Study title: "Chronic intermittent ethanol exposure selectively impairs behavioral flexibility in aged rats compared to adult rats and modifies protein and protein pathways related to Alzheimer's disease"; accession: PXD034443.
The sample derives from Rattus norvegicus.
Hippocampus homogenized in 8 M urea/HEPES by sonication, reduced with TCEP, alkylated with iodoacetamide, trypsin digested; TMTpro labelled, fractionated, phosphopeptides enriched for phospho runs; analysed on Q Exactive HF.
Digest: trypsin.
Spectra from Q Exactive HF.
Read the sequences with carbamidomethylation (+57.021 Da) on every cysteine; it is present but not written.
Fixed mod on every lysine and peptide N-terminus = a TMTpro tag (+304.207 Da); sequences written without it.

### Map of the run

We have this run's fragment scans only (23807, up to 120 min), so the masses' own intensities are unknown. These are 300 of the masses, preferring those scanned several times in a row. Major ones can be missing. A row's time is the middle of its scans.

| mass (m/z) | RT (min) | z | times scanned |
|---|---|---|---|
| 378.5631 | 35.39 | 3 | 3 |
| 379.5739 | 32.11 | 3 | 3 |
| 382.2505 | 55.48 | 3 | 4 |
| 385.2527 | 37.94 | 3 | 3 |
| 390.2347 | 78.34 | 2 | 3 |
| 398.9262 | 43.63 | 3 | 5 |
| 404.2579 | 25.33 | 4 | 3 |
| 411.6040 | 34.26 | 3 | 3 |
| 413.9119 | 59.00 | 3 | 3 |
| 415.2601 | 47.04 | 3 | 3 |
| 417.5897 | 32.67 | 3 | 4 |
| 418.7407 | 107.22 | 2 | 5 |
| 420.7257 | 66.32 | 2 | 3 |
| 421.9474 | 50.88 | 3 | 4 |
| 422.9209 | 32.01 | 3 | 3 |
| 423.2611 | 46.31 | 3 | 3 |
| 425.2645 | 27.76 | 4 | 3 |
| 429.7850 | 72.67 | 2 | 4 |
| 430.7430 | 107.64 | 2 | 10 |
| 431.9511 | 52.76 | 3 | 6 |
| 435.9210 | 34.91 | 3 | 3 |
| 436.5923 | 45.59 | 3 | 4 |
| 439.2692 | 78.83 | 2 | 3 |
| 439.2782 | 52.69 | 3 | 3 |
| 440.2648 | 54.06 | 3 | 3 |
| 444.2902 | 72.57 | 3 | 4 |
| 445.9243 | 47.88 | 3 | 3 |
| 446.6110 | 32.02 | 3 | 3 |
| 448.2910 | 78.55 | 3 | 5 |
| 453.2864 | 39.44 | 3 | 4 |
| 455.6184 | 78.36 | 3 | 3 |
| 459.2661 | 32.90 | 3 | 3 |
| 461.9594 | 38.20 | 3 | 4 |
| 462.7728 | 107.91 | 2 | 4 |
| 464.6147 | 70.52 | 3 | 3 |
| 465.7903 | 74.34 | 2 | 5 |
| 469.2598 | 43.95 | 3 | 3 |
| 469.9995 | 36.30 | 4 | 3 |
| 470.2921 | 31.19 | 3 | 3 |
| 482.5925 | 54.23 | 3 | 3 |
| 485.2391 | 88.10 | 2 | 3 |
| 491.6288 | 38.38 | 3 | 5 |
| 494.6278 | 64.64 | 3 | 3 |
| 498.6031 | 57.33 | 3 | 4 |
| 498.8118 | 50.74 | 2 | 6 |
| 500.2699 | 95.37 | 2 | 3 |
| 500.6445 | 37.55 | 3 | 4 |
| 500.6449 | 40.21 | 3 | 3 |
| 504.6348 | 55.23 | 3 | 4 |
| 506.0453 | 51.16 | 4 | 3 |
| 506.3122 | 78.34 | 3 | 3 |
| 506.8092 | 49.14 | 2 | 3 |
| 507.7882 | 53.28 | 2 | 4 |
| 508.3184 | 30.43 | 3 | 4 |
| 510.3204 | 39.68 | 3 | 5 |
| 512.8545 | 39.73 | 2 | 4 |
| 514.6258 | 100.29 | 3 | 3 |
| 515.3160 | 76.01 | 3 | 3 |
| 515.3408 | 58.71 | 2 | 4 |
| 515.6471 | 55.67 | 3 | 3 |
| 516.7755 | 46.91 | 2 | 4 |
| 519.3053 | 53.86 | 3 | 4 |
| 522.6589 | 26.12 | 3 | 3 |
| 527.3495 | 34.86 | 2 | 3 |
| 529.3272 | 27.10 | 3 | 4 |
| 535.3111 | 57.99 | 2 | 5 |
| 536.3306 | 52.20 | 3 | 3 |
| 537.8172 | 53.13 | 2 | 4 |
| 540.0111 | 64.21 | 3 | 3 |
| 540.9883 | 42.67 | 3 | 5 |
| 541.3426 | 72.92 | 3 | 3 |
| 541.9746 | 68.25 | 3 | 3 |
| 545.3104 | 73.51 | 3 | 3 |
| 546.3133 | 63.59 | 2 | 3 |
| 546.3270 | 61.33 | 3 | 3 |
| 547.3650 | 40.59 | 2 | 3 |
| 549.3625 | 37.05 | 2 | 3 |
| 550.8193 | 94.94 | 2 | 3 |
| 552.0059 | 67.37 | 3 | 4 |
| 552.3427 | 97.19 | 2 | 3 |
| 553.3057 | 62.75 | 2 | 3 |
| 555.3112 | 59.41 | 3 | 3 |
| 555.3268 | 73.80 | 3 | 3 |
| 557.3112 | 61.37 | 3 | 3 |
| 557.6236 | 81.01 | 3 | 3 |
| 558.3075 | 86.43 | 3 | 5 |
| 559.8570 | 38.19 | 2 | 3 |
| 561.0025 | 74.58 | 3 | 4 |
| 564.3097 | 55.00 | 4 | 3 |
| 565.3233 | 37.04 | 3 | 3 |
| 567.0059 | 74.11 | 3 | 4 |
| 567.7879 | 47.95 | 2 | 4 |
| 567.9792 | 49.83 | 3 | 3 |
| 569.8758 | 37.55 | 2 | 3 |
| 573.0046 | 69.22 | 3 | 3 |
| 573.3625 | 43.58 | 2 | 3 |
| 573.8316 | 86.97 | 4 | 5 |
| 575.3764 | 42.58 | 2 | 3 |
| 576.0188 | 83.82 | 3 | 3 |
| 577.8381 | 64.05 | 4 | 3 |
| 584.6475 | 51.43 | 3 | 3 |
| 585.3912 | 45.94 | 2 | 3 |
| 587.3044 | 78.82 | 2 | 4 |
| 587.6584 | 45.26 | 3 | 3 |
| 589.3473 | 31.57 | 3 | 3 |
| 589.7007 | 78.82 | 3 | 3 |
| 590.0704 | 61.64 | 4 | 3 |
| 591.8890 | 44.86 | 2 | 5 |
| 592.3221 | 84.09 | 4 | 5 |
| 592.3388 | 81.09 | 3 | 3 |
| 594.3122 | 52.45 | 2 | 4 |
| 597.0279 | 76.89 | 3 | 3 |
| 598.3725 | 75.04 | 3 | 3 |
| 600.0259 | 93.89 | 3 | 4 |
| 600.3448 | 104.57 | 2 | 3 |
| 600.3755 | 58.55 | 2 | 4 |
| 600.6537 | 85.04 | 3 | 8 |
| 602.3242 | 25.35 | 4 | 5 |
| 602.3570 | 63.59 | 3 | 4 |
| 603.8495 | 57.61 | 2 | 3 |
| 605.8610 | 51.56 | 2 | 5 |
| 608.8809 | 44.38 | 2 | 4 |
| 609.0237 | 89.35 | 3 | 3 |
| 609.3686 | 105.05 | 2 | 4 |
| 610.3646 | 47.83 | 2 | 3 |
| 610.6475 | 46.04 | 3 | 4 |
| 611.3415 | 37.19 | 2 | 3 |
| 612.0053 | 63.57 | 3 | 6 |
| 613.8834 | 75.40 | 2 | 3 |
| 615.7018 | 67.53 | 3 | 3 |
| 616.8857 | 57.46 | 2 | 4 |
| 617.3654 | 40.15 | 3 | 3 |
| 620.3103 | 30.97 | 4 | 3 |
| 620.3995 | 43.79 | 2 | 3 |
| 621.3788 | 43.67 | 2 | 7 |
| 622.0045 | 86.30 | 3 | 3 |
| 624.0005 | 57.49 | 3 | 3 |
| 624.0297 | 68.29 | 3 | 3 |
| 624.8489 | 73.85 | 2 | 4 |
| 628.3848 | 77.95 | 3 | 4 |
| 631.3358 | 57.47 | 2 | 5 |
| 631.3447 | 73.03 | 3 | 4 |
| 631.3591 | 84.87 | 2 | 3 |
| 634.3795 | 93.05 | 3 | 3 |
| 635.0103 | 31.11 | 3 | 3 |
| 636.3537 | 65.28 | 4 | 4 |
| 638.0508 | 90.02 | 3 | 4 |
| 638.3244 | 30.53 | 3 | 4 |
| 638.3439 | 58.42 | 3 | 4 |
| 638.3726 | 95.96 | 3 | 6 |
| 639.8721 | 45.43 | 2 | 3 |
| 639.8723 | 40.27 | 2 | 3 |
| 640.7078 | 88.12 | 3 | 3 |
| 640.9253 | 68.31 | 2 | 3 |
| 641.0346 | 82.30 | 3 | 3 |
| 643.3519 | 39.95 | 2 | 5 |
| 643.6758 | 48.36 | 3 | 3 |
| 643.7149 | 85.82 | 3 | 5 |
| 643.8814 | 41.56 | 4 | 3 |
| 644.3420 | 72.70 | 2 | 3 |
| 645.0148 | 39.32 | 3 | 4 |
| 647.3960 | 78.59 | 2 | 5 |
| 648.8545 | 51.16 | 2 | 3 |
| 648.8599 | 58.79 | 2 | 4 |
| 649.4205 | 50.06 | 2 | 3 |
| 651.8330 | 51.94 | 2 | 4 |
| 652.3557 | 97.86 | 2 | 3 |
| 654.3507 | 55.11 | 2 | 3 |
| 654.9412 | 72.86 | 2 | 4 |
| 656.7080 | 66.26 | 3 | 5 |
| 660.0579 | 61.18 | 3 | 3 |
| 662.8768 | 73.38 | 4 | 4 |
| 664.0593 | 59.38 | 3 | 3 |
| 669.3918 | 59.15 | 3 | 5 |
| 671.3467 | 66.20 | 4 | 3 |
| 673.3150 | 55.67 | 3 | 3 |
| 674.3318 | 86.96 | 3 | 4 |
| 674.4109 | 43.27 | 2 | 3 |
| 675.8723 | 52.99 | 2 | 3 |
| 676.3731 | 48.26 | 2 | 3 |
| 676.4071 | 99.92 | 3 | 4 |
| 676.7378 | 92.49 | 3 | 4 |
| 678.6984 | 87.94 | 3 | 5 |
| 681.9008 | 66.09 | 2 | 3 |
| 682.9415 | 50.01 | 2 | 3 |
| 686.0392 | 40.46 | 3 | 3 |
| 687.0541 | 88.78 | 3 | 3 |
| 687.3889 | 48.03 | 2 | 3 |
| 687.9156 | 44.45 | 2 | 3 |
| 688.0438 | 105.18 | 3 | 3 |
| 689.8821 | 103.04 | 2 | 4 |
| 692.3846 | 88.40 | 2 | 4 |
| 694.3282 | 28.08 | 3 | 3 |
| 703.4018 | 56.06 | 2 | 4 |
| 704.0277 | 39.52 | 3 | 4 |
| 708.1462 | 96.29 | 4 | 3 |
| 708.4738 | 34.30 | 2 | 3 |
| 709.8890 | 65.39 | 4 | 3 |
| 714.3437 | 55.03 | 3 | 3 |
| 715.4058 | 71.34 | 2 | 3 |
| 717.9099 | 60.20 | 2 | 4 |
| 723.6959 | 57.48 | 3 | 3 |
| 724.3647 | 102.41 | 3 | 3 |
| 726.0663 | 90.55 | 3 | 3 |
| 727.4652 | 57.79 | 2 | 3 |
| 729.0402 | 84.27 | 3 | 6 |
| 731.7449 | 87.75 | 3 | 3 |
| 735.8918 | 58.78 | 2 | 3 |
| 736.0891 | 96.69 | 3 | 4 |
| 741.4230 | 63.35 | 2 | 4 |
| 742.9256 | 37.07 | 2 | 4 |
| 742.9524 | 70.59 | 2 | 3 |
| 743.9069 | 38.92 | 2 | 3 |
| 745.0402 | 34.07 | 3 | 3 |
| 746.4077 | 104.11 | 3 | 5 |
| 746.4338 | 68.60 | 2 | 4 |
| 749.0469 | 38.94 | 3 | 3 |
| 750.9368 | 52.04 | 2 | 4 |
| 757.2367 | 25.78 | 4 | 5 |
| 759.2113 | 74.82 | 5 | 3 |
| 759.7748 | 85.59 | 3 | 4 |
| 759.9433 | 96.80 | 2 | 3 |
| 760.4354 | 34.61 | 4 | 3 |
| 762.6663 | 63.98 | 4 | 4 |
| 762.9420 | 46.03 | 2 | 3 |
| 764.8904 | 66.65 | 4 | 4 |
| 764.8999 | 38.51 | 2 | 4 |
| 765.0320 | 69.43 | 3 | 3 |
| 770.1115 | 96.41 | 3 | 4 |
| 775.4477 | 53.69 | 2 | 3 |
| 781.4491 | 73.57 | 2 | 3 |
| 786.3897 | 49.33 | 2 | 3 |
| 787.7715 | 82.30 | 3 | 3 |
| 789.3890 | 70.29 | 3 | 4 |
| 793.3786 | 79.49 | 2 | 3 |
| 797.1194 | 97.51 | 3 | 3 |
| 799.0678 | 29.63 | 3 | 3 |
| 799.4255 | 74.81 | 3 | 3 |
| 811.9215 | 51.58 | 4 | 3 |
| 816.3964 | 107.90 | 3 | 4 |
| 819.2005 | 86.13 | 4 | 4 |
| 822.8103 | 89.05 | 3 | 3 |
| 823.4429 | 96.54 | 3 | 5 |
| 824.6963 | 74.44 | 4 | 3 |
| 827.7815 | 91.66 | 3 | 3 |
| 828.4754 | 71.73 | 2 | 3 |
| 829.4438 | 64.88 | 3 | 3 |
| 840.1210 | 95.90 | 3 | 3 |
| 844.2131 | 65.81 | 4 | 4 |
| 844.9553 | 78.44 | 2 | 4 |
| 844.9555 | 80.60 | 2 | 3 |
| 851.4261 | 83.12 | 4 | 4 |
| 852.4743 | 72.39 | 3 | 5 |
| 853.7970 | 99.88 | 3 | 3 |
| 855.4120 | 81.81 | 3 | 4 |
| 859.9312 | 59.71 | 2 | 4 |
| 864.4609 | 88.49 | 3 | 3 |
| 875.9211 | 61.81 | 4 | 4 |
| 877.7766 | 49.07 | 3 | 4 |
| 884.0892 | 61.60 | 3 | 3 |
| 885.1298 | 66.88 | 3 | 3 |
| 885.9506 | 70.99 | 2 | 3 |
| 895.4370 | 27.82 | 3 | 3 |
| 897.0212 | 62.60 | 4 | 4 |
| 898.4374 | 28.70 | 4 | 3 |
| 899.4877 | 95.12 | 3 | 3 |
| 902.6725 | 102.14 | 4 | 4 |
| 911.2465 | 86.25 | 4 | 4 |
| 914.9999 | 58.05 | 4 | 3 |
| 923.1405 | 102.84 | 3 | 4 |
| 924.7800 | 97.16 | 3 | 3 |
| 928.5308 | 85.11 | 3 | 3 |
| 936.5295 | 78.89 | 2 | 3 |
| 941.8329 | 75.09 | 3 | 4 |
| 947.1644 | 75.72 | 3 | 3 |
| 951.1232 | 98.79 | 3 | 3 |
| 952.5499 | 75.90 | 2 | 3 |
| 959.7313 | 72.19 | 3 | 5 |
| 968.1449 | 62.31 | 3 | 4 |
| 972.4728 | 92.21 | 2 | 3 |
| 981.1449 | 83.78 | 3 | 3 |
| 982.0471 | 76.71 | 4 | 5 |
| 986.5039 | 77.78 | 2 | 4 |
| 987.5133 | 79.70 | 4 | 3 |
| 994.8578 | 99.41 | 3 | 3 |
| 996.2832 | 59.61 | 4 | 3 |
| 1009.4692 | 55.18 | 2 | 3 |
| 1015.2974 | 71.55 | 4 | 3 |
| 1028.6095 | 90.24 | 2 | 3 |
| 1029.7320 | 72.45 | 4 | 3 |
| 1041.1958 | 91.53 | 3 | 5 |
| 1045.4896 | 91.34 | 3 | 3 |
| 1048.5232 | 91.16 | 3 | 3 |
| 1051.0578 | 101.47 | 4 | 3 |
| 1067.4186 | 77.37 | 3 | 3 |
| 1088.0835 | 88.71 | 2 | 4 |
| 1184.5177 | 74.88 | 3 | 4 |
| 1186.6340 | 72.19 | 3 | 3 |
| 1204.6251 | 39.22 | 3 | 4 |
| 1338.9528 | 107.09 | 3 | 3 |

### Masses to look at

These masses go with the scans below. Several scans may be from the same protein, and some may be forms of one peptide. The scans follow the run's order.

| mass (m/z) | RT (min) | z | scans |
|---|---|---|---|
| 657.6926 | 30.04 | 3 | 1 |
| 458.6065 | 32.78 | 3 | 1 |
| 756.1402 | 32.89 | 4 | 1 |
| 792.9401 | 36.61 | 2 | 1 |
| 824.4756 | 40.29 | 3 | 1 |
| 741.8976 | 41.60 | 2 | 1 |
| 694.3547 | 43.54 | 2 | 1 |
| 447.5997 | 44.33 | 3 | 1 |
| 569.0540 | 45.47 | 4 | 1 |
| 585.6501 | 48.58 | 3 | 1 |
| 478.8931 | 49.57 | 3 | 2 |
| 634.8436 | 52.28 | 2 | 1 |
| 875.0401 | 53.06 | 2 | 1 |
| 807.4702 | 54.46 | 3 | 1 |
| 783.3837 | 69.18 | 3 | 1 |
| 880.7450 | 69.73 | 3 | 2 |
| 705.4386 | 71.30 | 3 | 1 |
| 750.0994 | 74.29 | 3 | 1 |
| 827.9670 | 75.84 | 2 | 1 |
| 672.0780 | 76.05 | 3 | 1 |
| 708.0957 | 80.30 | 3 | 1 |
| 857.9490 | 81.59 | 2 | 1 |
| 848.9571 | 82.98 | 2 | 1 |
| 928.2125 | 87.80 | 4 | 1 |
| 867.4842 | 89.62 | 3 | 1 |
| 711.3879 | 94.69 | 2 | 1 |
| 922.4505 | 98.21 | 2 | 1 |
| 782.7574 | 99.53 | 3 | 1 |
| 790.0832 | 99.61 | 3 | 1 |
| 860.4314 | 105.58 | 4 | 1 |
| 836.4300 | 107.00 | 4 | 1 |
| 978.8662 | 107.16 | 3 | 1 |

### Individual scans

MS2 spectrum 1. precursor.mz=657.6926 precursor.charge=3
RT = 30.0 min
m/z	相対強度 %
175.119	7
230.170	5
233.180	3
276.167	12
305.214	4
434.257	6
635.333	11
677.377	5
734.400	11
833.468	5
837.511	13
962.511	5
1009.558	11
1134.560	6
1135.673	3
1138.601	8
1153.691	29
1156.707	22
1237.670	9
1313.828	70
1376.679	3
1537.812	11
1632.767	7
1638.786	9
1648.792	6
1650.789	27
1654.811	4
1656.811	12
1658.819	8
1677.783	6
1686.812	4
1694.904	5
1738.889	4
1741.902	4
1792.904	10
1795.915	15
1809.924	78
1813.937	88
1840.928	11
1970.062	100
Rank 1: ESNVVEGDKETR 99%
From: Voltage-dependent N-type calcium channel subunit alpha-1B (Cacna1b, Q02294)
Labelled peaks: 175.119 y(1) | 276.167 y(2) | 305.214 cleaved tag | 434.257 b(1) | 635.333 b(3) | 734.400 b(4) | 833.468 b(5) | 837.511 y(4) | 962.511 b(6) | 1009.558 y(6) | 1134.560 b(8) | 1138.601 y(7) | 1237.670 y(8) | 1537.812 y(11)

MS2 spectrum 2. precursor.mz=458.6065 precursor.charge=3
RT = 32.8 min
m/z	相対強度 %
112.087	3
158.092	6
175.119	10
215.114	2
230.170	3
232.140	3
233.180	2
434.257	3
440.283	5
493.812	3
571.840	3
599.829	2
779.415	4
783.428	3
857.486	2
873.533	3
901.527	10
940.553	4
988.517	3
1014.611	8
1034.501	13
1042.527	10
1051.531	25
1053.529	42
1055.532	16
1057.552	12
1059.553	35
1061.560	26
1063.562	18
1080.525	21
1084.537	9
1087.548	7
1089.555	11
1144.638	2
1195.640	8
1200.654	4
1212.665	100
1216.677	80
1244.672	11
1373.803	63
Rank 1: EERARPRR 40%
From: Voltage-dependent N-type calcium channel subunit alpha-1B (Cacna1b, Q02294), if the peptide is right
Labelled peaks: 112.087 R-NH3 immonium | 158.092 y(1)-NH3 | 175.119 y(1) | 434.257 b(1) | 940.553 y(7) | 1373.803 precursor

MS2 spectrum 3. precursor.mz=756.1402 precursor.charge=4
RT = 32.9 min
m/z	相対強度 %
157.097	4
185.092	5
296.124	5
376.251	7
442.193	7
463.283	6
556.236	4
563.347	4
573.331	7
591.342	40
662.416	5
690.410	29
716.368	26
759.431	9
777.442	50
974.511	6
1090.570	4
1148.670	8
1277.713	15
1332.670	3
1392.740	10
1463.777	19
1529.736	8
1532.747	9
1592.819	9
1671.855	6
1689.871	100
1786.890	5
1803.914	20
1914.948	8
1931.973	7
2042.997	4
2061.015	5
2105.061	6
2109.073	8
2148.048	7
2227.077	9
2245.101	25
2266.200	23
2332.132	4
Rank 1: ASQVSPSEQNPEADEKPSGQATR 99%
From: E3 ubiquitin-protein ligase TTC3 (Ttc3, D3ZSP7)
Labelled peaks: 157.097 SP-CO internal | 185.092 SP internal | 376.251 b(1) | 442.193 PSEQ internal | 463.283 b(2) | 556.236 PSEQN internal | 563.347 a(3) | 573.331 b(3)-H2O | 591.342 b(3) | 662.416 a(4) | 690.410 b(4) | 716.368 y(7) | 759.431 b(5)-H2O | 777.442 b(5) | 974.511 PEADEK internal | 1090.570 b(8) | 1148.670 y(8) | 1277.713 y(9) | 1332.670 b(10) | 1392.740 y(10) | 1463.777 y(11) | 1592.819 y(12) | 1671.855 y(13)-H2O | 1689.871 y(13) | 1786.890 y(14)-NH3 | 1803.914 y(14) | 1914.948 y(15)-NH3 | 1931.973 y(15) | 2042.997 y(16)-H2O | 2061.015 y(16) | 2148.048 y(17) | 2227.077 y(18)-H2O | 2245.101 y(18) | 2332.132 y(19)

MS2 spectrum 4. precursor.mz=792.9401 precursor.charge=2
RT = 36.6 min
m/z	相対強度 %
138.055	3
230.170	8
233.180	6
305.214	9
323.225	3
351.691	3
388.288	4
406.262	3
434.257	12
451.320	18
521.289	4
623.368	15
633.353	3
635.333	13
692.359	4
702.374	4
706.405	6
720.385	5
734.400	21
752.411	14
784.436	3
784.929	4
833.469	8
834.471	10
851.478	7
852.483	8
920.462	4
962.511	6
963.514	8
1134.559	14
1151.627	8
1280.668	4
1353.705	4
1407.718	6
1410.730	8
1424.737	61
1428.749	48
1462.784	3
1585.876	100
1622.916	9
Relative to scan 1, the neutral mass is about 386.19 Da lighter. The peaks in common include scan 1's b(1), b(3), b(4), b(5), b(6) and b(8). Moved by the same mass: that scan's y(4) to 451.320 (y(1) here), y(6) to 623.368 (y(3) here), y(7) to 752.411 (y(4) here), y(8) to 851.478 (y(5) here), y(11) to 1151.627 (y(8) here).
Rank 1: ESNVVEGDK 99%
From: Voltage-dependent N-type calcium channel subunit alpha-1B (Cacna1b, Q02294)
Labelled peaks: 305.214 cleaved tag | 406.262 a(1) | 434.257 b(1) | 451.320 y(1) | 521.289 b(2) | 623.368 y(3) | 635.333 b(3) | 706.405 a(4) | 734.400 b(4) | 752.411 y(4) | 833.469 b(5) | 851.478 y(5) | 962.511 b(6) | 1134.559 b(8) | 1151.627 y(8)

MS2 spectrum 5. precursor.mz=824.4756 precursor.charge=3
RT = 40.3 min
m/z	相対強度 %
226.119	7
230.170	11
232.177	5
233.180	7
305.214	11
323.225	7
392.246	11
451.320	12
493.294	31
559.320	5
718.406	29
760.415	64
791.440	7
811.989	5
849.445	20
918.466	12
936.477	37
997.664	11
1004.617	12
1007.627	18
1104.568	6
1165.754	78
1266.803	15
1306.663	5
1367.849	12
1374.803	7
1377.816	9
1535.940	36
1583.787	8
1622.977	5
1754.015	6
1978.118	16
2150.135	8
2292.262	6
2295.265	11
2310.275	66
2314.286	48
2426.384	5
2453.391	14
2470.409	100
Rank 1: STPQMSPATTPANKK 99%
From: GTPase activating protein and VPS9 domains 1 (Gapvd1, A0A8I5Y674)
Labelled peaks: 226.119 PQ internal | 305.214 cleaved tag | 392.246 b(1) | 451.320 y(1) | 493.294 b(2) | 718.406 b(4) | 811.989 y(10)++ | 849.445 b(5) | 918.466 b(6)-H2O | 936.477 b(6) | 997.664 y(3) | 1104.568 b(8) | 1165.754 y(5) | 1266.803 y(6) | 1306.663 b(10) | 1367.849 y(7) | 1535.940 y(9) | 1622.977 y(10) | 1754.015 y(11)

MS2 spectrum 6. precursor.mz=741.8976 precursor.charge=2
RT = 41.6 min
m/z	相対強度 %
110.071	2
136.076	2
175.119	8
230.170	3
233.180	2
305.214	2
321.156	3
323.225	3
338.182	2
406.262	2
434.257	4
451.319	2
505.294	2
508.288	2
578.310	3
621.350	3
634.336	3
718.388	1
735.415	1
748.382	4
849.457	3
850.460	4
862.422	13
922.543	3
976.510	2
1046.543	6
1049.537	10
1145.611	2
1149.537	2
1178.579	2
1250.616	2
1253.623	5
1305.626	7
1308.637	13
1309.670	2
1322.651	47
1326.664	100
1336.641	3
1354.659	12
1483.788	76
Rank 1: EAENNLAVYR 99%
From: Glial fibrillary acidic protein (Gfap, P47819)
Labelled peaks: 136.076 Y immonium | 175.119 y(1) | 305.214 cleaved tag | 321.156 y(2)-NH3 | 338.182 y(2) | 406.262 a(1) | 434.257 b(1) | 505.294 b(2) | 508.288 y(4) | 634.336 b(3) | 718.388 y(6)-NH3 | 735.415 y(6) | 748.382 b(4) | 849.457 y(7) | 862.422 b(5) | 1046.543 b(7) | 1049.537 y(9) | 1145.611 b(8)

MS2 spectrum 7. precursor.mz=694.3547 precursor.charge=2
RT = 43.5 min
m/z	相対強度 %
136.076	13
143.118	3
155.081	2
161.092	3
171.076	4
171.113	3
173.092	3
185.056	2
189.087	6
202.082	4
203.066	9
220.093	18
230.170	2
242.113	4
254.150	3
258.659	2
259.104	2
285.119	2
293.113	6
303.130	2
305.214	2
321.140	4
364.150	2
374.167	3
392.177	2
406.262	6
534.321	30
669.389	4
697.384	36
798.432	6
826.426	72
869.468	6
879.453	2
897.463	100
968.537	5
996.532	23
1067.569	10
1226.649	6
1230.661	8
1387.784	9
Rank 1: TQYEAVATSN 99%
From: Glial fibrillary acidic protein (Gfap, P47819)
Labelled peaks: 136.076 Y immonium | 143.118 AV-CO internal | 155.081 AT-H2O internal | 161.092 TS-CO internal | 171.076 TS-H2O internal | 171.113 AV internal | 173.092 AT internal | 189.087 TS internal | 202.082 y(2)-H2O | 203.066 y(2)-NH3 | 220.093 y(2) | 293.113 YE internal | 303.130 y(3)-H2O | 305.214 cleaved tag | 321.140 y(3) | 364.150 YEA internal | 374.167 y(4)-H2O | 392.177 y(4) | 406.262 b(1) | 534.321 b(2) | 669.389 a(3) | 697.384 b(3) | 798.432 a(4) | 826.426 b(4) | 869.468 a(5) | 879.453 b(5)-H2O | 897.463 b(5) | 968.537 a(6) | 996.532 b(6) | 1067.569 b(7)

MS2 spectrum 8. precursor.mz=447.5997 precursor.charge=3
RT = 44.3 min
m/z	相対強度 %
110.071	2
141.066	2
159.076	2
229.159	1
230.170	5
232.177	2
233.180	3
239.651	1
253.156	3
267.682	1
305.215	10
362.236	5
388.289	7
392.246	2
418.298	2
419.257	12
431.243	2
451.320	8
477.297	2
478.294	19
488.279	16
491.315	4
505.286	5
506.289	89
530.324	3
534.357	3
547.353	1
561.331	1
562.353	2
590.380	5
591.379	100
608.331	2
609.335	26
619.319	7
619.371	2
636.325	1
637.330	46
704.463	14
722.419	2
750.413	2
Rank 1: GGSMLGT(-h2o)K 90%
From: ATP-dependent 6-phosphofructokinase, liver type (Pfkl, P30835)
Labelled peaks: 141.066 GT(-h2o) internal | 267.682 y(2)++ | 305.215 cleaved tag | 362.236 b(1) | 419.257 b(2) | 451.320 y(1) | 478.294 a(3) | 488.279 b(3)-H2O | 506.289 b(3) | 534.357 y(2) | 591.379 y(3) | 609.335 a(4) | 619.319 b(4)-H2O | 637.330 b(4) | 704.463 y(4) | 722.419 a(5) | 750.413 b(5)

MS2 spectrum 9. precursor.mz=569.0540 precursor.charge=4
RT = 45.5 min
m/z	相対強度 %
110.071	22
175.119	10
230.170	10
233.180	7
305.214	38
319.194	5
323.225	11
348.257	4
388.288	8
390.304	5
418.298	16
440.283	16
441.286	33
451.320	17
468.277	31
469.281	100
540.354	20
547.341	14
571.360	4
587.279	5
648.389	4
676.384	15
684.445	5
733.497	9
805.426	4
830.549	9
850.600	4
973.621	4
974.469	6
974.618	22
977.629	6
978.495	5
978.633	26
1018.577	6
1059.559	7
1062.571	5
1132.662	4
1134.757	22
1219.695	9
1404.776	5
Rank 1: LEEEGQSLKEEM(ox)AR 90%
From: Glial fibrillary acidic protein (Gfap, P47819)
Labelled peaks: 175.119 y(1) | 305.214 cleaved tag | 390.304 a(1) | 418.298 b(1) | 547.341 b(2) | 587.279 y(5)-CH4SO | 648.389 a(3) | 676.384 b(3) | 805.426 b(4) | 1132.662 y(7)-CH4SO | 1219.695 y(8)-CH4SO | 1404.776 y(10)-CH4SO

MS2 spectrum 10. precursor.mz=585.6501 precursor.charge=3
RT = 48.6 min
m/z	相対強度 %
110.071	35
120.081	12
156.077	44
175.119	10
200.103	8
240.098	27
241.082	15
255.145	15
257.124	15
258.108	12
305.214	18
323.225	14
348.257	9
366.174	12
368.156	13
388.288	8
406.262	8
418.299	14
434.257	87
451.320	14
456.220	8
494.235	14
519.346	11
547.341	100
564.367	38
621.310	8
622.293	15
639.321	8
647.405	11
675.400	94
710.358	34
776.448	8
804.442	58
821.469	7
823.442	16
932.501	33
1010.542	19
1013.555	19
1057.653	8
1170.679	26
Rank 1: ELQEQLAQQQVH 99%
From: Glial fibrillary acidic protein (Gfap, P47819)
Labelled peaks: 110.071 H immonium | 156.077 y(1) | 200.103 AQ internal | 240.098 QE-H2O internal | 255.145 y(2) | 257.124 QQ internal | 258.108 QE internal | 305.214 cleaved tag | 366.174 y(3)-NH3 | 406.262 a(1) | 434.257 b(1) | 456.220 AQQQ internal | 494.235 y(4)-NH3 | 519.346 a(2) | 547.341 b(2) | 622.293 y(5)-NH3 | 639.321 y(5) | 647.405 a(3) | 675.400 b(3) | 710.358 y(6) | 776.448 a(4) | 804.442 b(4) | 823.442 y(7) | 932.501 b(5)

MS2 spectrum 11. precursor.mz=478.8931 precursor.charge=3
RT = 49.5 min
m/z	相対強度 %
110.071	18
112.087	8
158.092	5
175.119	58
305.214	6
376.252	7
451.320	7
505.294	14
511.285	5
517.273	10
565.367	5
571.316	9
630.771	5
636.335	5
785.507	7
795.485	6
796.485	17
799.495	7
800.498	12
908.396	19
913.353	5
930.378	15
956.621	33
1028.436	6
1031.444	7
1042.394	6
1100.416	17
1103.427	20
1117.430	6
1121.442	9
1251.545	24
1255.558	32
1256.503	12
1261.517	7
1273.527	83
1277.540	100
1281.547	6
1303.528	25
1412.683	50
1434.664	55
Rank 1: AEMMELNDR, carrying a sodium ion in place of a proton (+21.982 Da) at an undetermined site 90%
From: Glial fibrillary acidic protein (Gfap, P47819)
Labelled peaks: 112.087 R-NH3 immonium | 158.092 y(1)-NH3 | 175.119 y(1) | 305.214 cleaved tag | 376.252 b(1) | 505.294 b(2) | 517.273 y(4) | 636.335 b(3) | 913.353 y(7)-NH3 | 930.378 y(7) | 1042.394 y(8)-NH3 | 1434.664 precursor

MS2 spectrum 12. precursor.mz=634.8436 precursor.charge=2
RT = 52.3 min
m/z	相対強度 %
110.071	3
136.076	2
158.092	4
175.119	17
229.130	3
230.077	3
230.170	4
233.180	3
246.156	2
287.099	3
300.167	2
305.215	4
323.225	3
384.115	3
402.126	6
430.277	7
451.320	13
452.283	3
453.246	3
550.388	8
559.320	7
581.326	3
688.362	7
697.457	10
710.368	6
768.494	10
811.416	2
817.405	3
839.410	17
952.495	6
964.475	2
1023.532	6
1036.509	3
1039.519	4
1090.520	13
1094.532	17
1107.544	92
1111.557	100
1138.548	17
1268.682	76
Rank 1: FEEELAAR 99%
From: Nucleobindin-1 (Nucb1, Q63083)
Labelled peaks: 158.092 y(1)-NH3 | 175.119 y(1) | 229.130 y(2)-NH3 | 246.156 y(2) | 300.167 y(3)-NH3 | 305.215 cleaved tag | 430.277 y(4) | 452.283 b(1) | 559.320 y(5) | 581.326 b(2) | 688.362 y(6) | 710.368 b(3) | 811.416 a(4) | 817.405 y(7) | 839.410 b(4) | 952.495 b(5) | 1023.532 b(6) | 1268.682 precursor

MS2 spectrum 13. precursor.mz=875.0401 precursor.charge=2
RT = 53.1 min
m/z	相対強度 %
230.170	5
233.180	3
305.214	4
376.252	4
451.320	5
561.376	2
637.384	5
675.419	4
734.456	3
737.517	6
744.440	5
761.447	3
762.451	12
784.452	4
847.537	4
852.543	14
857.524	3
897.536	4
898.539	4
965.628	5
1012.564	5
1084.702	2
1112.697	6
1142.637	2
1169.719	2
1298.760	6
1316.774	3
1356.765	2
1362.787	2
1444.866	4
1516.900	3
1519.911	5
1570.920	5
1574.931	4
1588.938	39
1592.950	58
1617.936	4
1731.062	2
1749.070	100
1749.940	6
Rank 1: KDLFGEK 99%
From: Guanine nucleotide-binding protein G(o) subunit alpha (Gnao1, P59215)
Labelled peaks: 305.214 cleaved tag | 451.320 y(1) | 637.384 y(3) | 737.517 b(1) | 784.452 y(4) | 852.543 b(2) | 897.536 y(5) | 898.539 y(5) iso1 | 965.628 b(3) | 1012.564 y(6) | 1084.702 a(4) | 1112.697 b(4) | 1169.719 b(5) | 1298.760 b(6) | 1749.070 precursor

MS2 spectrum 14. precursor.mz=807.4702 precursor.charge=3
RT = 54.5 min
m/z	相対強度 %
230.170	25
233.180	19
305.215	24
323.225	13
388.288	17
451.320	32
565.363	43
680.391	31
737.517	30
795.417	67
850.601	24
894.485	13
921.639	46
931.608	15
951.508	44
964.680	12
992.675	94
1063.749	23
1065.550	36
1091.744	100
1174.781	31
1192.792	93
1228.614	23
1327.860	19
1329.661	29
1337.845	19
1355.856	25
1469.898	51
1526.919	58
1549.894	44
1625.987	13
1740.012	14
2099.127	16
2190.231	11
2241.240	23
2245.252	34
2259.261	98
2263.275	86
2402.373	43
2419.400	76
Rank 1: KLAAVTYNGVDN(deam)NK 98%
From: Septin-7 (Septin7, Q9WVC0)
Labelled peaks: 305.215 cleaved tag | 451.320 y(1) | 565.363 y(2) | 680.391 y(3) | 737.517 b(1) | 795.417 y(4) | 850.601 b(2) | 894.485 y(5) | 921.639 b(3) | 951.508 y(6) | 964.680 a(4) | 992.675 b(4) | 1063.749 a(5) | 1065.550 y(7) | 1091.744 b(5) | 1174.781 b(6)-H2O | 1192.792 b(6) | 1228.614 y(8) | 1327.860 a(7) | 1329.661 y(9) | 1337.845 b(7)-H2O | 1355.856 b(7) | 1469.898 b(8) | 1526.919 b(9) | 1625.987 b(10)

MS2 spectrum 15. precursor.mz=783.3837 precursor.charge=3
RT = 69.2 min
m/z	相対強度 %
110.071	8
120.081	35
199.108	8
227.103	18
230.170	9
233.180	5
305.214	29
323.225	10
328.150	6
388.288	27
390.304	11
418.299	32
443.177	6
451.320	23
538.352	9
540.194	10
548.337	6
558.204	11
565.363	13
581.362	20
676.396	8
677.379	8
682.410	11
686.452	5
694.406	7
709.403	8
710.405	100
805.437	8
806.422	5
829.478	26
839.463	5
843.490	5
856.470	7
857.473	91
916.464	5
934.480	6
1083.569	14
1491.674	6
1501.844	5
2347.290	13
Rank 1: IYEFPETDDEE(-h2o)ENK 35%; IYEFPETDDE(-h2o)EENK 35%; IYEFPET(-h2o)DDEEENK 5%
The site of the modification is ambiguous.
From: Septin-7 (Septin7, Q9WVC0), if the peptide is right
Labelled peaks, assuming the first: 120.081 F immonium | 199.108 PE-CO internal | 227.103 PE internal | 305.214 cleaved tag | 328.150 PET internal | 390.304 a(1) | 418.299 b(1) | 443.177 PETD internal | 451.320 y(1) | 548.337 y(2)-NH3 | 558.204 PETDD internal | 565.363 y(2) | 581.362 b(2) | 676.396 y(3)-H2O | 677.379 y(3)-NH3 | 682.410 a(3) | 694.406 y(3) | 710.405 b(3) | 805.437 y(4) | 829.478 a(4) | 839.463 b(4)-H2O | 857.473 b(4) | 916.464 y(5)-H2O | 934.480 y(5) | 1083.569 b(6) | 1491.674 y(10)

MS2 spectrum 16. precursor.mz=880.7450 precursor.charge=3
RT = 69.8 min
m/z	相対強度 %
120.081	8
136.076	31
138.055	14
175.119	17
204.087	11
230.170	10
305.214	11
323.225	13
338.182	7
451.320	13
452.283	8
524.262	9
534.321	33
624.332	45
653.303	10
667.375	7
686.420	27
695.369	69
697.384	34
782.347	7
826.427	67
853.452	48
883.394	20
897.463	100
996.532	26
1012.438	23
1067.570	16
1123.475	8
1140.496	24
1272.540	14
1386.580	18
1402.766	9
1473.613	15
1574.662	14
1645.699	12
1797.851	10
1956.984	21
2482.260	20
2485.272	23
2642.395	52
Relative to scan 7, this peptide measures about 1252.52 Da heavier. Shared peaks include scan 7's b(2), b(3), b(4), b(5), b(6) and b(7).
Rank 1: TQYEAVATSNMQETEEWYR 99%
From: Glial fibrillary acidic protein (Gfap, P47819)
Labelled peaks: 136.076 Y immonium | 175.119 y(1) | 305.214 cleaved tag | 338.182 y(2) | 524.262 y(3) | 534.321 b(2) | 653.303 y(4) | 697.384 b(3) | 782.347 y(5) | 826.427 b(4) | 883.394 y(6) | 897.463 b(5) | 996.532 b(6) | 1012.438 y(7) | 1067.570 b(7) | 1123.475 y(8)-NH3 | 1140.496 y(8)

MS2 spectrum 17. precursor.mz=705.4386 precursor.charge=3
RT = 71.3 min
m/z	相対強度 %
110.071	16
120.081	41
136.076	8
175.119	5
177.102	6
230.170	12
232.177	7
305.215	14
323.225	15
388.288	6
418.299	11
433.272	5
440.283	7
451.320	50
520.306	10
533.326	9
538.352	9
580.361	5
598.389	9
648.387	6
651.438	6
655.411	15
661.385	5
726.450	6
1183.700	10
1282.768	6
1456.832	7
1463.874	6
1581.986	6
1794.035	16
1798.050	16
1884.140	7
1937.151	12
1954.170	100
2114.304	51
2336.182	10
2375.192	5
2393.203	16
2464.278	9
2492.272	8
Rank 1: IDQLKQELSK 99%
From: a variant or close relative of ERC protein 2 (Erc2, Q8K3M6)
Labelled peaks: 305.215 cleaved tag | 418.299 b(1) | 451.320 y(1) | 533.326 b(2) | 538.352 y(2) | 651.438 y(3) | 661.385 b(3) | 1463.874 b(7) | 1581.986 y(8) | 2114.304 precursor

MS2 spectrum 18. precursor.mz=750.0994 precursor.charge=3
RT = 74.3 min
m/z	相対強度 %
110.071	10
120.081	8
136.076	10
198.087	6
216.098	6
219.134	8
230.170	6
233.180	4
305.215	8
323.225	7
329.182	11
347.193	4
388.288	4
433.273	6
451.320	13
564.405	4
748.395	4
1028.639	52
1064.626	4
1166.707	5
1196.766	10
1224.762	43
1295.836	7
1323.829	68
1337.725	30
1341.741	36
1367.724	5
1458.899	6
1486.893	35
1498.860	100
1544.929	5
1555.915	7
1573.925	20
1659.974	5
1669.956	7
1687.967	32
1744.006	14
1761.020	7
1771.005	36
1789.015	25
Rank 1: QYKPVVYSNTIQSL 99%
From: Guanine nucleotide-binding protein G(o) subunit alpha (Gnao1, P59215)
Labelled peaks: 136.076 Y immonium | 198.087 NT-H2O internal | 216.098 NT internal | 219.134 y(2) | 305.215 cleaved tag | 329.182 y(3)-H2O | 347.193 y(3) | 433.273 b(1) | 1028.639 b(3) | 1196.766 a(5) | 1224.762 b(5) | 1295.836 a(6) | 1323.829 b(6) | 1458.899 a(7) | 1486.893 b(7) | 1555.915 b(8)-H2O | 1573.925 b(8) | 1659.974 a(9) | 1669.956 b(9)-H2O | 1687.967 b(9) | 1761.020 a(10) | 1771.005 b(10)-H2O | 1789.015 b(10)

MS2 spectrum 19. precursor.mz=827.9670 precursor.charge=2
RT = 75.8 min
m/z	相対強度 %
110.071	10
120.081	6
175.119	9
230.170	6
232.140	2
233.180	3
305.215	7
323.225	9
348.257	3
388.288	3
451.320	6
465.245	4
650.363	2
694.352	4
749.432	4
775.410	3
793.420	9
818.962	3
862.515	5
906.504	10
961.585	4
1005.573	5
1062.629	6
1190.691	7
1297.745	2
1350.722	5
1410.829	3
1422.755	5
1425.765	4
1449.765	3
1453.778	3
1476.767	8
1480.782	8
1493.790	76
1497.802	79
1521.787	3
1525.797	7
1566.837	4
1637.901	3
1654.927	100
Rank 1: CQTVIVQSFLR 99%
From: PCI domain-containing protein 2 (Pcid2, A0ABK0LYJ9)
Labelled peaks: 120.081 F immonium | 175.119 y(1) | 305.215 cleaved tag | 465.245 b(1) | 650.363 y(5) | 694.352 b(3) | 749.432 y(6) | 775.410 b(4)-H2O | 793.420 b(4) | 818.962 precursor-H2O++ | 862.515 y(7) | 906.504 b(5) | 961.585 y(8) | 1005.573 b(6) | 1062.629 y(9) | 1190.691 y(10) | 1654.927 precursor

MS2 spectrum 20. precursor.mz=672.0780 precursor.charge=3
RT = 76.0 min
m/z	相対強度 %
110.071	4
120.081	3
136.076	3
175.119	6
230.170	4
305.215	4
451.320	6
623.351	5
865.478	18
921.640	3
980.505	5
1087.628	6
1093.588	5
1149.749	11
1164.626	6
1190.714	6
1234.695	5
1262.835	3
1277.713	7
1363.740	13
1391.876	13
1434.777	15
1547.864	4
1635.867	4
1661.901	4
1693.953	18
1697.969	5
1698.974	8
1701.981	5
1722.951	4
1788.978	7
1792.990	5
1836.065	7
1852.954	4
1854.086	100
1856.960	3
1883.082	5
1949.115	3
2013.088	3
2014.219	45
Rank 1: KLALDIEIATYR 90%; KLALDLEIATYR 5%
Mass alone cannot separate the I and L versions.
From: Glial fibrillary acidic protein (Gfap, P47819) (or a close relative)
Labelled peaks, assuming the first: 136.076 Y immonium | 175.119 y(1) | 305.215 cleaved tag | 623.351 y(5) | 865.478 y(7) | 921.640 b(3) | 980.505 y(8) | 1093.588 y(9) | 1149.749 b(5) | 1164.626 y(10) | 1262.835 b(6) | 1277.713 y(11) | 1391.876 b(7) | 2014.219 precursor

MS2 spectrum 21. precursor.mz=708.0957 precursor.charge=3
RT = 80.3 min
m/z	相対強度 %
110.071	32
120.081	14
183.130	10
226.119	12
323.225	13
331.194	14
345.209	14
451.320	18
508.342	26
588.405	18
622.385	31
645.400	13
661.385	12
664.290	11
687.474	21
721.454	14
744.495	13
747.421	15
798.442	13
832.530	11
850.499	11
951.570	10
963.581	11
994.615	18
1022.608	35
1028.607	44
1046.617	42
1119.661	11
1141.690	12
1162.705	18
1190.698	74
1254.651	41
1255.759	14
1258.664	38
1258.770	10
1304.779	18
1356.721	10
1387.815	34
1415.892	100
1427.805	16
Rank 1: LAVVGSNTIIEVNGK 99%
From: Septin-7 (Septin7, Q9WVC0)
Labelled peaks: 451.320 y(1) | 508.342 y(2) | 588.405 b(3) | 622.385 y(3) | 687.474 b(4) | 721.454 y(4) | 744.495 b(5) | 850.499 y(5) | 963.581 y(6) | 1028.607 b(8)-H2O | 1046.617 b(8) | 1141.690 b(9)-H2O | 1255.759 b(10)-NH3

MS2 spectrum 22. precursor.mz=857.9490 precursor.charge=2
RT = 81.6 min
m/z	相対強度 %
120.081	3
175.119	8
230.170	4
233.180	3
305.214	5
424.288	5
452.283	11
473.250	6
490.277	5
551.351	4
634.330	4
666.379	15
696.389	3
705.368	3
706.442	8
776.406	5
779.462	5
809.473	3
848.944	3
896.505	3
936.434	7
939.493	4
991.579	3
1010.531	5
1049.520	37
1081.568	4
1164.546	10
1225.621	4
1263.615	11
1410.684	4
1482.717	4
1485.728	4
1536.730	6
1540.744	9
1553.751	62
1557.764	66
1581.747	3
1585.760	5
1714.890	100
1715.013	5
Rank 1: FVDLCAAGSPFAR 99%
From: Voltage-dependent N-type calcium channel subunit alpha-1B (Cacna1b, Q02294)
Labelled peaks: 120.081 F immonium | 175.119 y(1) | 305.214 cleaved tag | 424.288 a(1) | 452.283 b(1) | 473.250 y(4)-NH3 | 490.277 y(4) | 551.351 b(2) | 634.330 y(6) | 666.379 b(3) | 705.368 y(7) | 776.406 y(8) | 779.462 b(4) | 848.944 precursor-H2O++ | 936.434 y(9) | 939.493 b(5) | 1010.531 b(6) | 1049.520 y(10) | 1081.568 b(7) | 1164.546 y(11) | 1225.621 b(9) | 1263.615 y(12) | 1714.890 precursor
Probable second peptide in the scan: DYLLSLPTGK, charge 2, m/z 858.02; its peaks: 696.389 b(3) | 706.442 y(4) | 809.473 b(4) | 896.505 b(5)

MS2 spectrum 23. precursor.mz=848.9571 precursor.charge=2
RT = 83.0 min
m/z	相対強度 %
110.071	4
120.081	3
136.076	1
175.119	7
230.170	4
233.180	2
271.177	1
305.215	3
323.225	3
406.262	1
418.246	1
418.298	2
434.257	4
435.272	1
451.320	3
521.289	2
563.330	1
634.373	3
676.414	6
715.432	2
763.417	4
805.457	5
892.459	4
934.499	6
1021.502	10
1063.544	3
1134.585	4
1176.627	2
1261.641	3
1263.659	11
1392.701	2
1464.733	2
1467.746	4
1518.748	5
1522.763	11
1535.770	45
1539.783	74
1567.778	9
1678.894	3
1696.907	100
Rank 1: ESLEEEIQFLR 99%
From: Glial fibrillary acidic protein (Gfap, P47819)
Labelled peaks: 120.081 F immonium | 175.119 y(1) | 271.177 y(2)-NH3 | 305.215 cleaved tag | 406.262 a(1) | 418.246 y(3)-NH3 | 434.257 b(1) | 435.272 y(3) | 521.289 b(2) | 563.330 y(4) | 634.373 b(3) | 676.414 y(5) | 763.417 b(4) | 805.457 y(6) | 892.459 b(5) | 934.499 y(7) | 1021.502 b(6) | 1063.544 y(8) | 1134.585 b(7) | 1176.627 y(9) | 1263.659 y(10) | 1696.907 precursor

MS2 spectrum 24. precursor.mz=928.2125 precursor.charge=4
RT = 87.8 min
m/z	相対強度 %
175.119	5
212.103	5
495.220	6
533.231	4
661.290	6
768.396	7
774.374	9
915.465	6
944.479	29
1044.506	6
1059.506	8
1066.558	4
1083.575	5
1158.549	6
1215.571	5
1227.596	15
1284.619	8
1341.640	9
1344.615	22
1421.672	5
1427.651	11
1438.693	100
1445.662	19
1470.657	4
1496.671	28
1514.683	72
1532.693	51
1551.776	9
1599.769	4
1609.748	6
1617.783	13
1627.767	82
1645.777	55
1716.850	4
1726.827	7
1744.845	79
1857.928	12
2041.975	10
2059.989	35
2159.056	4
Rank 1: DNPHFENGETSIVISDVLPGGPADGLLQENDR 99%
From: Tight junction protein 2 (Tjp2, A0ABK0LFN1)
Labelled peaks: 175.119 y(1) | 212.103 NP internal | 495.220 PGGPAD internal | 533.231 y(4) | 661.290 y(5) | 768.396 b(4) | 774.374 y(6) | 915.465 b(5) | 944.479 y(8) | 1044.506 b(6) | 1059.506 y(9) | 1158.549 b(7) | 1215.571 b(8) | 1227.596 y(11) | 1284.619 y(12) | 1341.640 y(13) | 1344.615 b(9) | 1421.672 y(14)-NH3 | 1427.651 b(10)-H2O | 1438.693 y(14) | 1445.662 b(10) | 1514.683 b(11)-H2O | 1532.693 b(11) | 1551.776 y(15) | 1617.783 a(12) | 1627.767 b(12)-H2O | 1645.777 b(12) | 1716.850 a(13) | 1726.827 b(13)-H2O | 1744.845 b(13) | 1857.928 b(14) | 2041.975 b(16)-H2O | 2059.989 b(16) | 2159.056 b(17)

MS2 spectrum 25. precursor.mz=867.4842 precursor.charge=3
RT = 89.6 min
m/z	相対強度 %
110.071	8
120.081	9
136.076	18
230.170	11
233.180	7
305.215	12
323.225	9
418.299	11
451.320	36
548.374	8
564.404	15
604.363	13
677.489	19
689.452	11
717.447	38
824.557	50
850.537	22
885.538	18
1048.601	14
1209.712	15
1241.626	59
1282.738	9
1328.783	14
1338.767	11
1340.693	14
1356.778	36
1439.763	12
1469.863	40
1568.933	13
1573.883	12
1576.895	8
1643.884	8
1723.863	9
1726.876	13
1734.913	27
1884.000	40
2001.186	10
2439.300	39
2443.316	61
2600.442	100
Rank 1: no peptide assigned

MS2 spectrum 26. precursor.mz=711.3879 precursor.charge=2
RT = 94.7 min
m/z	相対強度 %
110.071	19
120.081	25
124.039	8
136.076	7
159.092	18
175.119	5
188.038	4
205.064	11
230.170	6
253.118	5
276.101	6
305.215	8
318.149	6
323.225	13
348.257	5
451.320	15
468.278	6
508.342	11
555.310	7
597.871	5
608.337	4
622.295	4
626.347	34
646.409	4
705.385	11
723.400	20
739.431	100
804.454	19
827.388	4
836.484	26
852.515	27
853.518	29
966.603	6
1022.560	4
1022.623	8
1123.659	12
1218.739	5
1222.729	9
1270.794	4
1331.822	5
Rank 1: YSALILGM(ox)AY 99%
From: ATP synthase F(0) complex subunit e, mitochondrial (Atp5me, P29419)
Labelled peaks: 136.076 Y immonium | 253.118 y(2) | 276.101 GM(ox)A internal | 305.215 cleaved tag | 318.149 LGM(ox) internal | 468.278 b(1) | 555.310 b(2) | 608.337 b(3)-H2O | 626.347 b(3) | 739.431 b(4) | 852.515 b(5) | 853.518 b(5) iso1 | 1022.623 b(7)

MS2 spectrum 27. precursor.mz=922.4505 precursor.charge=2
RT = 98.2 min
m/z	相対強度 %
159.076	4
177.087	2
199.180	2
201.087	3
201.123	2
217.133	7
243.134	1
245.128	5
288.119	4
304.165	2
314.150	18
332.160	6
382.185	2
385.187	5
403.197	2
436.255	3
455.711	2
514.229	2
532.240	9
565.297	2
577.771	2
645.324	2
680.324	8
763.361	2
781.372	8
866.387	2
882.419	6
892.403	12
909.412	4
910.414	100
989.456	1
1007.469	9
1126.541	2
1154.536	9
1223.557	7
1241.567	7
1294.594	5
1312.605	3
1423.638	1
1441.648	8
Rank 1: MEDTEPFSAELLSA 99%
From: Guanine nucleotide-binding protein G(o) subunit alpha (Gnao1, P59215)
Labelled peaks: 159.076 y(2)-H2O | 177.087 y(2) | 201.087 AE internal | 201.123 LS internal | 217.133 PF-CO internal | 243.134 EL internal | 245.128 PF internal | 288.119 SAE internal | 314.150 PFS-H2O internal | 332.160 PFS internal | 403.197 PFSA internal | 436.255 b(1) | 532.240 PFSAE internal | 565.297 b(2) | 645.324 PFSAEL internal | 680.324 b(3) | 763.361 b(4)-H2O | 781.372 b(4) | 882.419 a(5) | 892.403 b(5)-H2O | 910.414 b(5) | 989.456 b(6)-H2O | 1007.469 b(6) | 1126.541 a(7) | 1154.536 b(7) | 1223.557 b(8)-H2O | 1241.567 b(8) | 1294.594 b(9)-H2O | 1312.605 b(9) | 1423.638 b(10)-H2O | 1441.648 b(10)

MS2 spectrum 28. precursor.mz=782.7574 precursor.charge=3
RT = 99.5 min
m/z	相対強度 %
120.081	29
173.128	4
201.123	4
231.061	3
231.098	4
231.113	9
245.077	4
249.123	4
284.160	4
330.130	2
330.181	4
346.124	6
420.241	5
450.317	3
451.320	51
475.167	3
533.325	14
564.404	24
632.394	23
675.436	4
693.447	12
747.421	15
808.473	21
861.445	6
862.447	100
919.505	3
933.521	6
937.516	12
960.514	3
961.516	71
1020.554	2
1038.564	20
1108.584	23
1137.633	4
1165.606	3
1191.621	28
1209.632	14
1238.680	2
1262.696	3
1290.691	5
Rank 1: DLVDDVFTVTEDEIK 99%
From: Serine racemase (Srr, Q76EQ0)
Labelled peaks: 120.081 F immonium | 173.128 TV-CO internal | 201.123 TV internal | 231.061 DD internal | 231.098 TE internal | 231.113 FT-H2O internal | 245.077 ED internal | 249.123 FT internal | 330.130 VDD internal | 346.124 TED internal | 420.241 b(1) | 451.320 y(1) | 475.167 TEDE internal | 533.325 b(2) | 564.404 y(2) | 632.394 b(3) | 675.436 y(3)-H2O | 693.447 y(3) | 747.421 b(4) | 808.473 y(4) | 862.447 b(5) | 919.505 y(5)-H2O | 933.521 a(6) | 937.516 y(5) | 961.516 b(6) | 1020.554 y(6)-H2O | 1038.564 y(6) | 1108.584 b(7) | 1137.633 y(7) | 1191.621 b(8)-H2O | 1209.632 b(8) | 1238.680 y(8) | 1290.691 b(9)-H2O

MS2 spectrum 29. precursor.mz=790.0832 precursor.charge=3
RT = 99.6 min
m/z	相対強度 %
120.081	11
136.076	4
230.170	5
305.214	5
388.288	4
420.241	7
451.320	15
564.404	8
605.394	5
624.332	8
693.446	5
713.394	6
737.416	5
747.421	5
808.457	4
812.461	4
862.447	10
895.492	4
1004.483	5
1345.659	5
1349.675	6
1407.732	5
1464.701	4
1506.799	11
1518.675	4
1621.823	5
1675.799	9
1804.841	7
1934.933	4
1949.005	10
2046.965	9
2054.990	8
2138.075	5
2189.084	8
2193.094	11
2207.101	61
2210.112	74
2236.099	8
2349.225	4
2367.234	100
Compared with scan 28, this peptide measures about 21.98 Da heavier. Recurring here: scan 28's b(1), b(4), b(5), y(1), y(2) and y(3).
Rank 1: DLVDDVFTVTEDEIK with a sodium ion in place of a proton (+21.982 Da); the site is not settled 90%
From: Serine racemase (Srr, Q76EQ0)
Labelled peaks: 120.081 F immonium | 305.214 cleaved tag | 420.241 b(1) | 451.320 y(1) | 564.404 y(2) | 693.446 y(3) | 747.421 b(4) | 862.447 b(5) | 1407.732 y(9) | 1506.799 y(10) | 1621.823 y(11) | 1675.799 b(12) | 1804.841 b(13) | 1949.005 y(14)

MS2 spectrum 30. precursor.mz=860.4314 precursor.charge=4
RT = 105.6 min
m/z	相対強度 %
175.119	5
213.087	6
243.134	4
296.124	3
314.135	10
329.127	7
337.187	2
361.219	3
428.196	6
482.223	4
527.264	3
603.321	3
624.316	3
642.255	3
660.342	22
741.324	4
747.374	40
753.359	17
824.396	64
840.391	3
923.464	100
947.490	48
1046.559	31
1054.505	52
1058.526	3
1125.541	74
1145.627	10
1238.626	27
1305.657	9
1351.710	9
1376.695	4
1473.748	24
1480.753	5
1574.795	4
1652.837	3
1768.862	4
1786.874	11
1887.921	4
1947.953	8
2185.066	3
Rank 1: MGMEAVMALLEATPDTPACVVSLSGNQSVR 99%
From: ATP-dependent 6-phosphofructokinase, liver type (Pfkl, P30835)
Labelled peaks: 175.119 y(1) | 213.087 PD internal | 243.134 LE internal | 296.124 TPD-H2O internal | 314.135 TPD internal | 329.127 PAC internal | 361.219 y(3) | 428.196 PACV internal | 482.223 PDTPA internal | 527.264 PACVV internal | 603.321 y(5) | 624.316 b(3) | 642.255 PDTPAC internal | 660.342 y(6) | 747.374 y(7) | 753.359 b(4) | 824.396 b(5) | 923.464 b(6) | 947.490 y(9) | 1046.559 y(10) | 1054.505 b(7) | 1125.541 b(8) | 1145.627 y(11) | 1238.626 b(9) | 1305.657 y(12) | 1351.710 b(10) | 1376.695 y(13) | 1473.748 y(14) | 1480.753 b(11) | 1574.795 y(15) | 1652.837 b(13) | 1768.862 y(17)-H2O | 1786.874 y(17) | 1887.921 y(18) | 1947.953 b(16)-H2O

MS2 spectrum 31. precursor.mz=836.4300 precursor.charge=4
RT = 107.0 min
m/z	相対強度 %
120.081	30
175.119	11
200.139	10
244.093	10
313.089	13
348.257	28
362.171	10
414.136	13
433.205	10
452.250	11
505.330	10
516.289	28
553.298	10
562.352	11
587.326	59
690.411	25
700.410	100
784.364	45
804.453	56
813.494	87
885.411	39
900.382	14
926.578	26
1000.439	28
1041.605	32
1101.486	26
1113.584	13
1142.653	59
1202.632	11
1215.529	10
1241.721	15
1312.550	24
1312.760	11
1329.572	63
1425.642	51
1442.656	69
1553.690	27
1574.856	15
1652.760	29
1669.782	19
Rank 1: M(ox)TCATDTNNIQVVFDAVTDIIIANNLR 99%
From: Guanine nucleotide-binding protein G(o) subunit alpha (Gnao1, P59215)
Labelled peaks: 120.081 F immonium | 175.119 y(1) | 362.171 VFD internal | 433.205 VFDA internal | 452.250 b(1) | 516.289 y(4) | 553.298 b(2) | 587.326 y(5) | 700.410 y(6) | 784.364 b(4) | 813.494 y(7) | 885.411 b(5) | 926.578 y(8) | 1000.439 b(6) | 1041.605 y(9) | 1101.486 b(7) | 1142.653 y(10) | 1215.529 b(8) | 1241.721 y(11) | 1312.550 b(9)-NH3 | 1312.760 y(12) | 1329.572 b(9) | 1425.642 b(10)-NH3 | 1442.656 b(10) | 1553.690 b(11)-NH3 | 1574.856 y(14) | 1652.760 b(12)-NH3 | 1669.782 b(12)

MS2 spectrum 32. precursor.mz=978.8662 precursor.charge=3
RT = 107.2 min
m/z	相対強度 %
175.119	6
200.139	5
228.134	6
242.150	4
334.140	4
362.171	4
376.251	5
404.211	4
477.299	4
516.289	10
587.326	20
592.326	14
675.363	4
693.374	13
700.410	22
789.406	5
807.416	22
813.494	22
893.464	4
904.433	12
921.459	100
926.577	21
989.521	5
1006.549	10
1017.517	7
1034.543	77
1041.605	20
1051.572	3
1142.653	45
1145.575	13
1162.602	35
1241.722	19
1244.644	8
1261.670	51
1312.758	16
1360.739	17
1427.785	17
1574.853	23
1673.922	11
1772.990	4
Compared with scan 31, this peptide measures about 408.11 Da lighter. Shared peaks include scan 31's y(6), y(7), y(8), y(9), y(10), y(11), y(12) and y(14). Moved by the same mass: that scan's b(4) to 376.251 (b(1) here), b(5) to 477.299 (b(2) here), b(6) to 592.326 (b(3) here), b(7) to 693.374 (b(4) here), b(8) to 807.416 (b(5) here).
Rank 1: ATDTNNIQVVFDAVTDIIIANNLR 99%
From: Guanine nucleotide-binding protein G(o) subunit alpha (Gnao1, P59215)
Labelled peaks: 175.119 y(1) | 200.139 NI-CO internal | 228.134 NI internal | 242.150 IQ internal | 334.140 FDA internal | 362.171 VFD internal | 376.251 b(1) | 477.299 b(2) | 516.289 y(4) | 587.326 y(5) | 592.326 b(3) | 675.363 b(4)-H2O | 693.374 b(4) | 700.410 y(6) | 789.406 b(5)-H2O | 807.416 b(5) | 813.494 y(7) | 893.464 a(6) | 904.433 b(6)-NH3 | 921.459 b(6) | 926.577 y(8) | 1006.549 a(7) | 1017.517 b(7)-NH3 | 1034.543 b(7) | 1041.605 y(9) | 1142.653 y(10) | 1145.575 b(8)-NH3 | 1162.602 b(8) | 1241.722 y(11) | 1244.644 b(9)-NH3 | 1261.670 b(9) | 1312.758 y(12) | 1360.739 b(10) | 1427.785 y(13) | 1574.853 y(14) | 1673.922 y(15) | 1772.990 y(16)

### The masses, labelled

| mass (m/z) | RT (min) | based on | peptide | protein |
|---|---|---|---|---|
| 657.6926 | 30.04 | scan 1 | ESNVVEGDKETR | Cacna1b |
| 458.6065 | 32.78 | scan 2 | EERARPRR (only a guess) | Cacna1b, if the peptide is right |
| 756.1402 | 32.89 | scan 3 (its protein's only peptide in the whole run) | ASQVSPSEQNPEADEKPSGQATR | Ttc3 (rests on one peptide) |
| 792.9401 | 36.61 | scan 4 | ESNVVEGDK | Cacna1b |
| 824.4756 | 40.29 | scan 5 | STPQMSPATTPANKK | Gapvd1 |
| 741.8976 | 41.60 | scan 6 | EAENNLAVYR | Gfap |
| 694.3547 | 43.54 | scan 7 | TQYEAVATSN | Gfap |
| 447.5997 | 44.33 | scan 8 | GGSMLGT(-h2o)K | Pfkl |
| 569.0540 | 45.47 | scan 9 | LEEEGQSLKEEM(ox)AR | Gfap |
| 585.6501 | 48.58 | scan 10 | ELQEQLAQQQVH | Gfap |
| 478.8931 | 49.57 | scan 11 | AEMMELNDR, carrying a sodium ion in place of a proton (+21.982 Da) at an undetermined site | Gfap |
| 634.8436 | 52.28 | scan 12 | FEEELAAR | Nucb1 |
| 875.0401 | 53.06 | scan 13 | KDLFGEK | Gnao1 |
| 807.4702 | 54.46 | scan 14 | KLAAVTYNGVDN(deam)NK | Septin7 |
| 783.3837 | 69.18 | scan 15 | IYEFPETDDEE(-h2o)ENK (only a guess) | Septin7, if the peptide is right |
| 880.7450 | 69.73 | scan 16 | TQYEAVATSNMQETEEWYR | Gfap |
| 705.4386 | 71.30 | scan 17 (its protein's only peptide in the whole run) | IDQLKQELSK | a variant or close relative of Erc2 (rests on one peptide) |
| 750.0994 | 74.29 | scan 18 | QYKPVVYSNTIQSL | Gnao1 |
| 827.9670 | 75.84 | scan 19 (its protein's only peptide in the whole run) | CQTVIVQSFLR | Pcid2 (rests on one peptide) |
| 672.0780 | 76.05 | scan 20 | KLALDIEIATYR | Gfap (or a close relative) |
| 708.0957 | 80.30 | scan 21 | LAVVGSNTIIEVNGK | Septin7 |
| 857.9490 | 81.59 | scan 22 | FVDLCAAGSPFAR | Cacna1b |
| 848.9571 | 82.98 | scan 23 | ESLEEEIQFLR | Gfap |
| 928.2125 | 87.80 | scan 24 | DNPHFENGETSIVISDVLPGGPADGLLQENDR | Tjp2 |
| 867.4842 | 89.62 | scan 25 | unassigned | - |
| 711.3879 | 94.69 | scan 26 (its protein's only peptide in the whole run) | YSALILGM(ox)AY | Atp5me (rests on one peptide) |
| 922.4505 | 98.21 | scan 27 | MEDTEPFSAELLSA | Gnao1 |
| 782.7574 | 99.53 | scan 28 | DLVDDVFTVTEDEIK | Srr |
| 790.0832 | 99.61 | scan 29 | DLVDDVFTVTEDEIK + a sodium ion in place of a proton (+21.982 Da) (site open) | Srr |
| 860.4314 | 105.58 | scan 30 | MGMEAVMALLEATPDTPACVVSLSGNQSVR | Pfkl |
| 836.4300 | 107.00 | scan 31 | M(ox)TCATDTNNIQVVFDAVTDIIIANNLR | Gnao1 |
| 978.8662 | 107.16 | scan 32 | ATDTNNIQVVFDAVTDIIIANNLR | Gnao1 |

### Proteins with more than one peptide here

- Scans 1, 4 and 22: 3 peptides of Voltage-dependent N-type calcium channel subunit alpha-1B (Cacna1b, Q02294). These scans cover residues 439-451 and 1005-1016 of its 2336 residues. Scan 2 may belong here too.
- Scans 6, 7, 9, 10, 11, 16, 20 and 23: 8 peptides of Glial fibrillary acidic protein (Gfap, P47819). These scans cover residues 69-77, 162-171, 189-199, 208-219, 238-256, 329-342 and 354-365 of its 430 residues. 1 of the peptides could also come from a close relative.
- Scans 8 and 30: 2 peptides of ATP-dependent 6-phosphofructokinase, liver type (Pfkl, P30835). These scans cover residues 316-345 and 462-469 of its 780 residues.
- Scans 13, 18, 27, 31 and 32: 5 peptides of Guanine nucleotide-binding protein G(o) subunit alpha (Gnao1, P59215). These scans cover residues 68-81, 114-127, 272-278 and 323-349 of its 354 residues.
- Scans 14 and 21: 2 peptides of Septin-7 (Septin7, Q9WVC0). These scans cover residues 245-259 and 312-325 of its 436 residues. Scan 15 may belong here too.